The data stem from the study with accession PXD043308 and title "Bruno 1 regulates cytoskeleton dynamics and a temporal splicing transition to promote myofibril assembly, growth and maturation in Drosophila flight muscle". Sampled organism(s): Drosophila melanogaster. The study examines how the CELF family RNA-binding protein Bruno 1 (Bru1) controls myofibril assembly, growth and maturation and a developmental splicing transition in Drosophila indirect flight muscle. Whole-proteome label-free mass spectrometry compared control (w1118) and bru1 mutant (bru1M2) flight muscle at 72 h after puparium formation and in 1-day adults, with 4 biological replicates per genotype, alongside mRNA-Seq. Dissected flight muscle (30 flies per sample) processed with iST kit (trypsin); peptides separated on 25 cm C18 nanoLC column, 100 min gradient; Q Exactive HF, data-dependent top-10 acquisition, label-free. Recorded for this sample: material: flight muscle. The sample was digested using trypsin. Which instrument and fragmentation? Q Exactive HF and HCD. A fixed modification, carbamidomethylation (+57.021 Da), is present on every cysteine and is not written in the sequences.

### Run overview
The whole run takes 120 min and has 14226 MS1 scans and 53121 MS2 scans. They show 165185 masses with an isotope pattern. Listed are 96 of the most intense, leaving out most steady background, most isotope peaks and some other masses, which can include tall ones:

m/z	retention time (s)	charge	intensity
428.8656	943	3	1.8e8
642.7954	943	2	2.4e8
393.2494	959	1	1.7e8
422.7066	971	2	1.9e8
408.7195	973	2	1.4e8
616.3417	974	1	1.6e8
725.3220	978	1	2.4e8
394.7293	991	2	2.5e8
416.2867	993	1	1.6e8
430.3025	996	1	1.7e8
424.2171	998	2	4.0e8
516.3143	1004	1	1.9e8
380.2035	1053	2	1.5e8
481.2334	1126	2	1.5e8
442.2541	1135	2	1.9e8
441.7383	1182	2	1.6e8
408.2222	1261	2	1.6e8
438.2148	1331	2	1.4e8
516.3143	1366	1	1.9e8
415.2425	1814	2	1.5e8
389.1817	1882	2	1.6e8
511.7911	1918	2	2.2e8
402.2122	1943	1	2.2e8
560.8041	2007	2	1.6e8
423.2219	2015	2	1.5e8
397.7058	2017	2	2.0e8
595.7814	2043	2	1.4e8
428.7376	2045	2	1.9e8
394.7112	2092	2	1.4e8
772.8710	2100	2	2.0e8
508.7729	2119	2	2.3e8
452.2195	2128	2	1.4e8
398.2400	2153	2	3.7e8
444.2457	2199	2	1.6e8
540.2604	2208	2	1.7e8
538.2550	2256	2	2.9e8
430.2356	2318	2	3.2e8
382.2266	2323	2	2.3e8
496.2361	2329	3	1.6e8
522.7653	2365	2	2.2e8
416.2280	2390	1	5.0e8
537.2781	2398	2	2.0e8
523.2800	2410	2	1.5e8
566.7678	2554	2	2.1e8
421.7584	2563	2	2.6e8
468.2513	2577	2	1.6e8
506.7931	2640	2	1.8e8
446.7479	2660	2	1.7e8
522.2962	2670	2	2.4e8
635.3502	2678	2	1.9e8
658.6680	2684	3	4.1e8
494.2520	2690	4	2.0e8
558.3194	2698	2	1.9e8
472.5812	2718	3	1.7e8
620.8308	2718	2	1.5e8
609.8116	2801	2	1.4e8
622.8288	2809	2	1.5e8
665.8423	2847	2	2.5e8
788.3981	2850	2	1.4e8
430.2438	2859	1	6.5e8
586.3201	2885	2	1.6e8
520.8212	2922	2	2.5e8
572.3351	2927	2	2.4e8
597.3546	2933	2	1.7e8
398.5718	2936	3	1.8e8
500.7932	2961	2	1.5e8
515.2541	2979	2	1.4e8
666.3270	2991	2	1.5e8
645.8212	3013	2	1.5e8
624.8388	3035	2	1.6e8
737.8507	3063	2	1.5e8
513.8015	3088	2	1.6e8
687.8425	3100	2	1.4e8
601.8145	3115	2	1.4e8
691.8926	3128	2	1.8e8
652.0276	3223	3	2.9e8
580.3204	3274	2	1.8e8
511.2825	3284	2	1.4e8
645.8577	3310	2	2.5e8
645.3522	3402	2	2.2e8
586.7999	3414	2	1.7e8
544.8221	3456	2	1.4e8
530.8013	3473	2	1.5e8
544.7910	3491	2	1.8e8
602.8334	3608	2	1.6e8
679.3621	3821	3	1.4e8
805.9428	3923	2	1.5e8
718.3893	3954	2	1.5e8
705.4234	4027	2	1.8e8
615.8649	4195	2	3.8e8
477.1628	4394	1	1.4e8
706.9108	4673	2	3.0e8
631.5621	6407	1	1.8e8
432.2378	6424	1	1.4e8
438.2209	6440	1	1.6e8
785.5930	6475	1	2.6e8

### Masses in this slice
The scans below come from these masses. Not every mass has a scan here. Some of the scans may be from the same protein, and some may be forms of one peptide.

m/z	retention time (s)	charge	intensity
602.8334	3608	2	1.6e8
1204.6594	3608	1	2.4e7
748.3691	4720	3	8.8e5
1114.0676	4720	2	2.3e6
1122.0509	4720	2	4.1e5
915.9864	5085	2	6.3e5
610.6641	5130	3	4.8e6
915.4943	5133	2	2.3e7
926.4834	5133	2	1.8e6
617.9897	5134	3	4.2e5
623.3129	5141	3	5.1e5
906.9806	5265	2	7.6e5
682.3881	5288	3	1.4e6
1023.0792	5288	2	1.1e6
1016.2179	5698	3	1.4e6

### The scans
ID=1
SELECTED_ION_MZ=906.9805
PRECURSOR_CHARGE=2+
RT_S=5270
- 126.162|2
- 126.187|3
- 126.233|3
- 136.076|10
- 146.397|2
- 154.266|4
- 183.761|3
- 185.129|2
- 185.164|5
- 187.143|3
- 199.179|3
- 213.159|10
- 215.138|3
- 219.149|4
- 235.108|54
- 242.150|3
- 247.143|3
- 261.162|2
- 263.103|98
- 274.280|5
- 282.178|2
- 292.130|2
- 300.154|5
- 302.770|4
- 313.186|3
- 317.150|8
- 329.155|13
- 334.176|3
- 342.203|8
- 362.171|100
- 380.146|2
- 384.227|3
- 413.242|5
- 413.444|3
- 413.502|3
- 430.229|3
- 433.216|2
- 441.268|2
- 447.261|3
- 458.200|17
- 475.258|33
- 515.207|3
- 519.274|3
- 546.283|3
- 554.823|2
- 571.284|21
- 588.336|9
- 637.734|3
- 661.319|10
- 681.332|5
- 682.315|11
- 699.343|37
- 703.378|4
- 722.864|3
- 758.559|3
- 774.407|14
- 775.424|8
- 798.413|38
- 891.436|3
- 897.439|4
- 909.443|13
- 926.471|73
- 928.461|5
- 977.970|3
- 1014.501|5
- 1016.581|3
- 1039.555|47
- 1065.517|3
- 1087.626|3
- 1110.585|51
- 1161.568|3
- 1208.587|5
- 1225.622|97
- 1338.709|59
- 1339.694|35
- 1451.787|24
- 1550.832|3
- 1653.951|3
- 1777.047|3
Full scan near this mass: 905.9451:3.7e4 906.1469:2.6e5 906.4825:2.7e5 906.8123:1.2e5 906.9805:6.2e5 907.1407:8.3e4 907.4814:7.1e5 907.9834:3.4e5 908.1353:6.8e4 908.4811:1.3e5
Ions assigned: 185.129 is int(AI), 185.164 is int(VL-CO), 213.159 is int(VL), 219.149 is int(FV-CO), 235.108 is a2, 242.150 is int(IQ), 247.143 is int(FV), 263.103 is b2, 300.154 is int(LDA), 313.186 is int(AIQ), 329.155 is y3, 334.176 is a3, 342.203 is int(LLD), 362.171 is b3, 413.242 is int(LLDA), 441.268 is int(VLLD), 447.261 is a4, 458.200 is y4, 475.258 is b4, 571.284 is y5, 588.336 is b5, 681.332 is y6-H2O, 682.315 is y6-NH3, 699.343 is y6, 774.407 is b7, 798.413 is y7, 909.443 is y8-NH3, 926.471 is y8, 1039.555 is y9, 1110.585 is y10, 1208.587 is y11-NH3, 1225.622 is y11, 1338.709 is y12, 1451.787 is y13
Hits:
1) DFVLLDAIQVQLEN[-17.0265]GR (70%)

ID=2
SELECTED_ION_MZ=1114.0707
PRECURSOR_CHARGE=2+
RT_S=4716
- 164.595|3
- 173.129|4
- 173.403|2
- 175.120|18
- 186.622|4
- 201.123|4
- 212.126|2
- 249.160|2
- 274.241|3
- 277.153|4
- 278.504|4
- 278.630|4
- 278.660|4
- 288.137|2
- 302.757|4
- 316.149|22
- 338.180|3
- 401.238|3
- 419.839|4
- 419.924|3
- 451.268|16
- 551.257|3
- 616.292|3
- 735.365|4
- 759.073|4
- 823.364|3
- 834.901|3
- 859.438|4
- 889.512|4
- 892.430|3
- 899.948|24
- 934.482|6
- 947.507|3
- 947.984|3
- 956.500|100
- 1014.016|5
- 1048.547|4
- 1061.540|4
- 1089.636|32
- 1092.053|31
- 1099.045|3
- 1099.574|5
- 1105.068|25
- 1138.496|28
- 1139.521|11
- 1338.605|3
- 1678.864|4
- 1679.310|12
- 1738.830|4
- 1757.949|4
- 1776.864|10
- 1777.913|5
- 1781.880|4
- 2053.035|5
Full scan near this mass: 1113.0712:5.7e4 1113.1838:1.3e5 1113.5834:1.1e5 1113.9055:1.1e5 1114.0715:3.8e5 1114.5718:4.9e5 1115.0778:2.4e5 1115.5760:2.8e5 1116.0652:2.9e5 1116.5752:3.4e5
Ions assigned: 173.129 is a2, 175.120 is y1, 201.123 is b2, 249.160 is int(IY-CO), 277.153 is int(IY), 316.149 is b3, 338.180 is y2, 451.268 is y3, 889.512 is y7, 899.948 is y15^2, 947.507 is y16-H2O^2, 947.984 is y16-NH3^2, 956.500 is y16^2, 1014.016 is y17^2, 1061.540 is y18-H2O^2, 1089.636 is y9, 1105.068 is precursor-H2O^2, 1138.496 is b10, 1338.605 is b12, 1776.864 is b16, 1781.880 is y15-NH3, 2053.035 is b18
Hits:
1) SIDIPWTTSDVTPLVEIYR with a sodium ion in place of a proton (+21.982 Da) (unlocalised) (40%)

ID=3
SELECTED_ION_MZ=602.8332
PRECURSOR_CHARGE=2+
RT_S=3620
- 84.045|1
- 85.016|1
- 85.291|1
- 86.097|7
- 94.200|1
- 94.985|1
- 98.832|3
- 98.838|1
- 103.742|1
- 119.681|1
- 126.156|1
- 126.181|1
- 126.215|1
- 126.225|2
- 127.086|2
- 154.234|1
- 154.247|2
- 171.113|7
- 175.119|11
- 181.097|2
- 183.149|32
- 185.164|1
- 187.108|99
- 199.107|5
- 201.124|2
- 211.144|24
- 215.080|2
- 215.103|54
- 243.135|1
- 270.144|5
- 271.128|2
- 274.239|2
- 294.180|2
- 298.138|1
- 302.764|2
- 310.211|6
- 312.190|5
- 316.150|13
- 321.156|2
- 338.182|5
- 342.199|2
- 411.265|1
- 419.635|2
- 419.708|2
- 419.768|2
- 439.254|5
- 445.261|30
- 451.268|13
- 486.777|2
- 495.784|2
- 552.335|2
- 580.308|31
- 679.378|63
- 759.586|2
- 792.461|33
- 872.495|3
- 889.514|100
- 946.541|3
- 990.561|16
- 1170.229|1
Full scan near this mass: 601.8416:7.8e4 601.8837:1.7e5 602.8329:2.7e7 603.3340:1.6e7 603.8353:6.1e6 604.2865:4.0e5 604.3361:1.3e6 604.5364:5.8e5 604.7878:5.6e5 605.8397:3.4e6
Ions assigned: 84.045 is immonium E-H2O, 86.097 is immonium L/I, 171.113 is int(TP-CO), 175.119 is y1, 181.097 is int(TP-H2O), 183.149 is int(PL-CO), 187.108 is a2, 199.107 is int(TP), 201.124 is int(VT), 211.144 is int(PL), 215.103 is b2, 243.135 is int(EI), 294.180 is int(TPL-H2O), 298.138 is b3-H2O, 310.211 is int(PLV), 312.190 is int(TPL), 316.150 is b3, 321.156 is y2-NH3, 338.182 is y2, 439.254 is int(PLVE), 445.261 is y7^2, 451.268 is y3, 486.777 is y8-H2O^2, 495.784 is y8^2, 552.335 is int(PLVEI), 580.308 is y4, 679.378 is y5, 792.461 is y6, 872.495 is y7-NH3, 889.514 is y7, 990.561 is y8
Hits:
1) DVTPLVEIYR (99%)

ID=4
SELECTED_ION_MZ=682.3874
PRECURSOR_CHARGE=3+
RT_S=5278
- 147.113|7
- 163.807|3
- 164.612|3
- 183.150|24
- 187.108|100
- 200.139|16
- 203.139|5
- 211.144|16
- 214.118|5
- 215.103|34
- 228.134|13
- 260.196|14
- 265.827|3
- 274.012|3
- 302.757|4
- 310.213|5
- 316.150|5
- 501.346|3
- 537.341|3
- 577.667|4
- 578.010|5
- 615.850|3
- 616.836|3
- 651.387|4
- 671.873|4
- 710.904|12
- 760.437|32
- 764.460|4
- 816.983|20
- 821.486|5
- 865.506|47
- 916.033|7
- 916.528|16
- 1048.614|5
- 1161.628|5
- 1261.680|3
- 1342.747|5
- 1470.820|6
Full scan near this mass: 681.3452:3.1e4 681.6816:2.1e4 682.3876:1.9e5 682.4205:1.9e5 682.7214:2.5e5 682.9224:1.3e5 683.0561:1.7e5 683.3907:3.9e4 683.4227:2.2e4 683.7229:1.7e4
Compared with scan 3, this peptide measures about 840.49 Da heavier. The peaks in common include scan 3's b2 and b3. Shifted by that mass, divided by the ion's charge: scan 3's y7^2 to 865.506 (y14^2 here), y8^2 to 916.033 (y15^2 here).
Ions assigned: 147.113 is y1, 183.150 is int(PL-CO), 187.108 is a2, 200.139 is int(QV-CO), 211.144 is int(PL), 215.103 is b2, 228.134 is int(QV), 260.196 is y2, 310.213 is int(PLV), 316.150 is b3, 710.904 is y11^2, 760.437 is y12^2, 816.983 is y13^2, 865.506 is y14^2, 916.033 is y15^2, 916.528 is y15^2+i
Hits:
1) DVTPLVEIYRQVMLQLK (99%)

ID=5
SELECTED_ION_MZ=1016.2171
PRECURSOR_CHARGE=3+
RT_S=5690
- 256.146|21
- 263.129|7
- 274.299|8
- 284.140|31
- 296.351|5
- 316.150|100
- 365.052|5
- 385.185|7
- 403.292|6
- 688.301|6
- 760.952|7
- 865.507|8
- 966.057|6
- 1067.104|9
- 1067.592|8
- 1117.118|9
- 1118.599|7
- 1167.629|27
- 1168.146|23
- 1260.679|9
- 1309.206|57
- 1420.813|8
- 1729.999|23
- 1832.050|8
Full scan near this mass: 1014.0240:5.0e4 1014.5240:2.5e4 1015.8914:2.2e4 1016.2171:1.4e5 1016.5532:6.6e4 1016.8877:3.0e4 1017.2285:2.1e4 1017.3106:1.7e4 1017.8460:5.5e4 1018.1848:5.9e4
Ions assigned: 256.146 is int(PW-CO), 284.140 is int(PW), 316.150 is b3, 385.185 is int(PWT), 865.507 is y14^2, 1117.118 is y19^2, 1167.629 is y20^2, 1260.679 is y21^2, 1309.206 is y22^2, 1420.813 is y11, 1729.999 is y14
Hits:
1) SIDIPWTTSDVTPLVEIYRQVMLQLK with an M+1 precursor (90%)

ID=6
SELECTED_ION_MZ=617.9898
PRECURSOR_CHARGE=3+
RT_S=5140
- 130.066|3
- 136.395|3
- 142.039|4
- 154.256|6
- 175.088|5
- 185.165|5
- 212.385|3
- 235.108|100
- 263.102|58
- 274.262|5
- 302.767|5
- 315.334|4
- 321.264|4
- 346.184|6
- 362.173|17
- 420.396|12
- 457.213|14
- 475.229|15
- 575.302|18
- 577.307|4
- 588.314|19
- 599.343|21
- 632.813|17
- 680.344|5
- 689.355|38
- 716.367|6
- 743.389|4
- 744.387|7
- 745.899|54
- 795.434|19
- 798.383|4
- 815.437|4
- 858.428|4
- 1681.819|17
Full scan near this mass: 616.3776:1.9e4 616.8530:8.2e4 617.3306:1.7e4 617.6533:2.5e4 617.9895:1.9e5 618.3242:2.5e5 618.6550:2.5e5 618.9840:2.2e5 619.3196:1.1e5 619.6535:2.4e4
Ions assigned: 235.108 is a2, 263.102 is b2, 346.184 is y3, 362.173 is b3, 457.213 is y4-H2O, 475.229 is y4, 588.314 is y5, 632.813 is y11^2, 689.355 is y12^2, 716.367 is y6, 745.899 is y13^2, 795.434 is y14^2, 815.437 is y7
Hits:
1) DFVLLDAIQVQLENGR with a sodium ion in place of a proton (+21.982 Da); the site is not settled (90%)

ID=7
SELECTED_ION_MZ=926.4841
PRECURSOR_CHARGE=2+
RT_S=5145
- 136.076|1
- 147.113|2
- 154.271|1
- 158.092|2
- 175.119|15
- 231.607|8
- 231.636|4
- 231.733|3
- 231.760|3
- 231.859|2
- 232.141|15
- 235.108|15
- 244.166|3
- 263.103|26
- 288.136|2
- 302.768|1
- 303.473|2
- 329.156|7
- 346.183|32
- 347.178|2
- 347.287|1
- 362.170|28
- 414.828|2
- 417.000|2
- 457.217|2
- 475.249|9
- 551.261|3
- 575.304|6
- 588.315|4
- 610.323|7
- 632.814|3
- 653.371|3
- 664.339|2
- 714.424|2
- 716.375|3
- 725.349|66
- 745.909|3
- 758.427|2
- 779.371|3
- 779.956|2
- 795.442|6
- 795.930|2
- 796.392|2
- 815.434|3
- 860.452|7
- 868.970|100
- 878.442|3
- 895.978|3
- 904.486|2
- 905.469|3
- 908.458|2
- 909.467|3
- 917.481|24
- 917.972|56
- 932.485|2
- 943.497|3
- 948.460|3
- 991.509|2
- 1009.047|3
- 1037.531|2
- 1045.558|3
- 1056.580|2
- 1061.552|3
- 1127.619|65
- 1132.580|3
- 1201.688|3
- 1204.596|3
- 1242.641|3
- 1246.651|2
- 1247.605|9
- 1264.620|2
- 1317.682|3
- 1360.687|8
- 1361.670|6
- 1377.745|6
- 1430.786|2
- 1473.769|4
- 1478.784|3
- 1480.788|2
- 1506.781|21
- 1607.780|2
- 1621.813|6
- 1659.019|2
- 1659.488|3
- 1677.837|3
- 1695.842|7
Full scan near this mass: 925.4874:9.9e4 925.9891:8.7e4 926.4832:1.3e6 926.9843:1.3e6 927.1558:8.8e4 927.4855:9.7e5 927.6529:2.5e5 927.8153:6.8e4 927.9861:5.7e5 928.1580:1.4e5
The same neutral mass as scan 6, at another charge and at about the same time. The peaks in common include scan 6's b3, y3, y5, y6, y7, y11^2, y13^2 and y14^2.
Ions assigned: 158.092 is y1-NH3, 175.119 is y1, 232.141 is y2, 235.108 is a2, 263.103 is b2, 329.156 is y3-NH3, 346.183 is y3, 362.170 is b3, 457.217 is y4-H2O, 475.249 is b4, 588.315 is y5, 632.814 is y11^2, 716.375 is y6, 725.349 is b6, 745.909 is y13^2, 795.442 is y14^2, 796.392 is b7, 815.434 is y7, 860.452 is y15-NH3^2, 868.970 is y15^2, 909.467 is b8, 917.481 is precursor-H2O^2, 917.972 is precursor-NH3^2, 943.497 is y8, 1037.531 is b9, 1056.580 is y9, 1127.619 is y10, 1246.651 is b11-H2O, 1247.605 is b11-NH3, 1264.620 is y11, 1360.687 is b12-NH3, 1377.745 is b12, 1473.769 is y13-NH3, 1478.784 is a13, 1506.781 is b13, 1677.837 is b15
Hits:
1) DFVLLDAIQVQLENGR and a sodium ion in place of a proton (+21.982 Da), position not fixed by the fragments (90%)

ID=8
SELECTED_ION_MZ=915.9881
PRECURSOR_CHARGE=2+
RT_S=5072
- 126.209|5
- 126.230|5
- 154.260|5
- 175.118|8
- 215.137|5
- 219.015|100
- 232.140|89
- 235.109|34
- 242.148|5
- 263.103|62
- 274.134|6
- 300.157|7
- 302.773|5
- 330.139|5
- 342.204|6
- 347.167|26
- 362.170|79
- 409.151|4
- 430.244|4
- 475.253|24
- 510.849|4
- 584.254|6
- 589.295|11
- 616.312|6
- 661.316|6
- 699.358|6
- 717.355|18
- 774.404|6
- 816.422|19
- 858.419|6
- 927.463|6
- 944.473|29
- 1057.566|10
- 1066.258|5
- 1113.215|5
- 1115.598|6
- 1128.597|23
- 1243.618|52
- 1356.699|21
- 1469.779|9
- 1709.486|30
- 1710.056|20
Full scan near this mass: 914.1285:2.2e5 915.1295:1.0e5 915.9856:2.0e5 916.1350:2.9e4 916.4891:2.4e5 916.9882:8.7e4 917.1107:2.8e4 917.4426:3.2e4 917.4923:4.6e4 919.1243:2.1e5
Relative to scan 7, the neutral mass is about 20.99 Da lighter. The peaks in common include scan 7's b2, b3, b4, y1 and y2. Moved by the same mass: scan 7's y11 to 1243.618.
Ions assigned: 175.118 is y1, 232.140 is y2, 235.109 is a2, 242.148 is int(IQ), 263.103 is b2, 300.157 is int(LDA), 330.139 is y3-NH3, 342.204 is int(LLD), 347.167 is y3, 362.170 is b3, 475.253 is b4, 589.295 is y5, 717.355 is y6, 774.404 is b7, 816.422 is y7, 927.463 is y8-NH3, 944.473 is y8, 1057.566 is y9, 1128.597 is y10, 1243.618 is y11, 1356.699 is y12, 1469.779 is y13
Hits:
1) DFVLLDAIQVQLEN[+0.9840]GR (99%)

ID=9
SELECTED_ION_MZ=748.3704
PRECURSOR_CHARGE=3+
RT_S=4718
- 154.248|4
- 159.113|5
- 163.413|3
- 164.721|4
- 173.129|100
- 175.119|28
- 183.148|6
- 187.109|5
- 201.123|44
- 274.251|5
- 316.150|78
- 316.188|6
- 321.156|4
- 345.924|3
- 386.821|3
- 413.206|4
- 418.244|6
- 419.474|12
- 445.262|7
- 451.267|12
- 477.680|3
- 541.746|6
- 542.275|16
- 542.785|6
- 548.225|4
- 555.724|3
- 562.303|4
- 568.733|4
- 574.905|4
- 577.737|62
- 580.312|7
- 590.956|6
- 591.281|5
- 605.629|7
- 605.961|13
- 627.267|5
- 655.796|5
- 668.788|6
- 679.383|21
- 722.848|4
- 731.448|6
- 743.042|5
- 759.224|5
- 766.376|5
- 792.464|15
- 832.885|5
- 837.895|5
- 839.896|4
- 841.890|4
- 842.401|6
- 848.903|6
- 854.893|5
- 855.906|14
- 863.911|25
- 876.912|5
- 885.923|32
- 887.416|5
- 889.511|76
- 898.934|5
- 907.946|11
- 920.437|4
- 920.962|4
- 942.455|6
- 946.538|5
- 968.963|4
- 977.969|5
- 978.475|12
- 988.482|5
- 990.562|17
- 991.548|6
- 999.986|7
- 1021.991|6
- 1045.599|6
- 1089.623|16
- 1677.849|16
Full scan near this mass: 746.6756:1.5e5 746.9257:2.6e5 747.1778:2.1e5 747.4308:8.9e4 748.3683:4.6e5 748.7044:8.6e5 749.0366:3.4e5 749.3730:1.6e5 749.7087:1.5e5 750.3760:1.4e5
Relative to scan 3, the neutral mass is about 1038.44 Da heavier. Recurring here: that scan's y1, y3, y4, y5, y6, y7, y7^2 and y8.
Ions assigned: 173.129 is a2, 175.119 is y1, 201.123 is b2, 316.150 is b3, 321.156 is y2-NH3, 445.262 is y7^2, 451.267 is y3, 562.303 is y4-H2O, 580.312 is y4, 679.383 is y5, 766.376 is y13^2, 792.464 is y6, 889.511 is y7, 898.934 is y15-H2O^2, 907.946 is y15^2, 990.562 is y8, 1021.991 is y17^2, 1089.623 is y9
Hits:
1) SIDIPWTTSDVTPLVEIYR plus a calcium ion in place of two protons (+37.947 Da), site not determined (90%)

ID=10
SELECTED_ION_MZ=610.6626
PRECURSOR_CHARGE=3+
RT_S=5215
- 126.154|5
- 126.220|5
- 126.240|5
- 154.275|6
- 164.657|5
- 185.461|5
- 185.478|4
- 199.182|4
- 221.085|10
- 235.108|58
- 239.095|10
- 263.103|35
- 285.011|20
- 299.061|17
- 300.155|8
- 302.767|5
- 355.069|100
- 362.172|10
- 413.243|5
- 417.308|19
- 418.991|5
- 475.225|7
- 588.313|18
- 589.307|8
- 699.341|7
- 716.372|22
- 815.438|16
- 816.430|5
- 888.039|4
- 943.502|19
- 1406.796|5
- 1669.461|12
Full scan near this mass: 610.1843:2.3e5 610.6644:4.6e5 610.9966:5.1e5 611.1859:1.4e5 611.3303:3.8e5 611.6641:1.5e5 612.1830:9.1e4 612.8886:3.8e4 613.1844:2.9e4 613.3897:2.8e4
Relative to scan 8, the neutral mass is about 1.00 Da lighter. Recurring here: that scan's b2 and b3. Shifted by that mass: that scan's y5 to 588.313, y6 to 716.372, y7 to 815.438.
Ions assigned: 235.108 is a2, 263.103 is b2, 300.155 is int(LDA), 362.172 is b3, 413.243 is int(LLDA), 475.225 is y4, 588.313 is y5, 699.341 is y6-NH3, 716.372 is y6, 815.438 is y7, 943.502 is y8
Hits:
1) DFVLLDAIQVQLENGR (90%)

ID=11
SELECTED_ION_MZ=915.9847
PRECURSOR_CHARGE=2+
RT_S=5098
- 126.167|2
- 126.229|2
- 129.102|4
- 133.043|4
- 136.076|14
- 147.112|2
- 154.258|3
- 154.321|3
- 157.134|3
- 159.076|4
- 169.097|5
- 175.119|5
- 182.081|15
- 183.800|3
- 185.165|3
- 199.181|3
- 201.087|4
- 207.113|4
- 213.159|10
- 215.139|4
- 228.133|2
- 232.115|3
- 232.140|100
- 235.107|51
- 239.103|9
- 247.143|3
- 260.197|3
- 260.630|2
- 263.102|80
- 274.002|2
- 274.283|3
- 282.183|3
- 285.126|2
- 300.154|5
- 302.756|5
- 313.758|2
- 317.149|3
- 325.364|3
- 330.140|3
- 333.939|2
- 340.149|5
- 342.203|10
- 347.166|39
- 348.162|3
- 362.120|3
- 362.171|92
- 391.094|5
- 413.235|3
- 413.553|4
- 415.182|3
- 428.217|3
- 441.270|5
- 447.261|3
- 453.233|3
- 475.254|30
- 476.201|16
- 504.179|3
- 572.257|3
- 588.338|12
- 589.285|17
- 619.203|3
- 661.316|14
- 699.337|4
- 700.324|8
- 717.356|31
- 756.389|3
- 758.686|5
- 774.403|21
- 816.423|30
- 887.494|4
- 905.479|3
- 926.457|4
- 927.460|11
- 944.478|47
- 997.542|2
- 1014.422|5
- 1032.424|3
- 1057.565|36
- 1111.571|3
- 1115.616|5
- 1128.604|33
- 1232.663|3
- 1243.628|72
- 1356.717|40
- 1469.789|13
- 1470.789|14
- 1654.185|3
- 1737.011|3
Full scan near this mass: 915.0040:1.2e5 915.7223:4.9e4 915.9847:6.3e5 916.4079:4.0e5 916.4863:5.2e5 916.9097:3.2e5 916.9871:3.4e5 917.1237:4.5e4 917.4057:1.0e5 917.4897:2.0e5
The same precursor as scan 8 and at about the same time. Shared peaks include that scan's y6, y7, y8, y9, y10, y11, y12 and y13.
Ions assigned: 175.119 is y1, 185.165 is int(VL-CO), 213.159 is int(VL), 228.133 is int(QV), 232.140 is y2, 235.107 is a2, 247.143 is int(FV), 263.102 is b2, 300.154 is int(LDA), 330.140 is y3-NH3, 342.203 is int(LLD), 347.166 is y3, 362.171 is b3, 415.182 is int(LEN[+0.9840]G), 428.217 is int(DAIQ), 441.270 is int(VLLD), 447.261 is a4, 475.254 is b4, 588.338 is b5, 589.285 is y5, 699.337 is y6-H2O, 700.324 is y6-NH3, 717.356 is y6, 756.389 is b7-H2O, 774.403 is b7, 816.423 is y7, 887.494 is b8, 926.457 is y8-H2O, 927.460 is y8-NH3, 944.478 is y8, 997.542 is b9-H2O, 1057.565 is y9, 1111.571 is y10-NH3, 1128.604 is y10, 1243.628 is y11, 1356.717 is y12, 1469.789 is y13, 1470.789 is y13+i
Hits:
1) DFVLLDAIQVQLEN[+0.9840]GR (99%)

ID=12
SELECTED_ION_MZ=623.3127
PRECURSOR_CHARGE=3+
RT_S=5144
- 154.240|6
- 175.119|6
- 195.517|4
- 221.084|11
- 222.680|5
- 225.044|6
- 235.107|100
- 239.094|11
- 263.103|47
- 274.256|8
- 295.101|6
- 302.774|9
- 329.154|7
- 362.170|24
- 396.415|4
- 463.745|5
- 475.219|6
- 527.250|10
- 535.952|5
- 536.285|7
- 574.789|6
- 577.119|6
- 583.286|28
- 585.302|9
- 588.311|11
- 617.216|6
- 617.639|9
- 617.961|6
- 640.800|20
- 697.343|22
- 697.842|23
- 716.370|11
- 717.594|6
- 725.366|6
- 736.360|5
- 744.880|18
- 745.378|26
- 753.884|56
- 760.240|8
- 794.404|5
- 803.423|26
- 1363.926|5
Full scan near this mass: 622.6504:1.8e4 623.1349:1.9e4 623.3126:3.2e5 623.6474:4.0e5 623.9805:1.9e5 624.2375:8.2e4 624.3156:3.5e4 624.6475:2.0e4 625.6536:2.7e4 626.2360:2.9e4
Compared with scan 10, the neutral mass is about 37.95 Da heavier. The peaks in common include scan 10's b2, b3, y5 and y6.
Ions assigned: 175.119 is y1, 235.107 is a2, 263.103 is b2, 329.154 is y3-NH3, 362.170 is b3, 535.952 is y14^3, 536.285 is y14^3+i, 588.311 is y5, 617.639 is precursor-NH3^3, 640.800 is y11^2, 697.343 is y12^2, 697.842 is y12^2+i, 716.370 is y6, 744.880 is y13-H2O^2, 745.378 is y13-NH3^2, 753.884 is y13^2, 803.423 is y14^2
Hits:
1) DFVLLDAIQVQLENGR and a calcium ion in place of two protons (+37.947 Da), position not fixed by the fragments (90%)

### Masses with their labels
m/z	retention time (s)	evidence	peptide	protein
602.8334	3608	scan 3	DVTPLVEIYR	Fbp1
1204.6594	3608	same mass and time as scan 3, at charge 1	DVTPLVEIYR	Fbp1
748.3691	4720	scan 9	SIDIPWTTSDVTPLVEIYR and a calcium ion in place of two protons (+37.947 Da), position not fixed by the fragments	Fbp1
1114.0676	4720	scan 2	SIDIPWTTSDVTPLVEIYR plus a sodium ion in place of a proton (+21.982 Da), site not determined (only a guess)	Fbp1, if the peptide is right
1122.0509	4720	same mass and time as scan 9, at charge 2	SIDIPWTTSDVTPLVEIYR and a calcium ion in place of two protons (+37.947 Da), position not fixed by the fragments	Fbp1
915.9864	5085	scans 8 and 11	DFVLLDAIQVQLEN[+0.9840]GR	Fbp1
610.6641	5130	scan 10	DFVLLDAIQVQLENGR	Fbp1
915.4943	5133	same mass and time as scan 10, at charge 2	DFVLLDAIQVQLENGR	Fbp1
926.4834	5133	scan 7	DFVLLDAIQVQLENGR, carrying a sodium ion in place of a proton (+21.982 Da) at an undetermined site	Fbp1
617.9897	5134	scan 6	DFVLLDAIQVQLENGR with a sodium ion in place of a proton (+21.982 Da) (unlocalised)	Fbp1
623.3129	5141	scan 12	DFVLLDAIQVQLENGR and a calcium ion in place of two protons (+37.947 Da), position not fixed by the fragments	Fbp1
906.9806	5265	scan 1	DFVLLDAIQVQLEN[-17.0265]GR (uncertain)	Fbp1, if the peptide is right
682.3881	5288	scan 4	DVTPLVEIYRQVMLQLK	Fbp1
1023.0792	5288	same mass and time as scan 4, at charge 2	DVTPLVEIYRQVMLQLK	Fbp1
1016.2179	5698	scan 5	SIDIPWTTSDVTPLVEIYRQVMLQLK with an M+1 precursor	Fbp1

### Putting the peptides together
- Scans 3, 4, 5, 6, 7, 8, 9, 10, 11 and 12: 5 peptides of Fat-body protein 1 (Fbp1, Q04691). These scans cover residues 879-894 and 901-926 of its 1029 residues. Scans 1 and 2 may belong here too.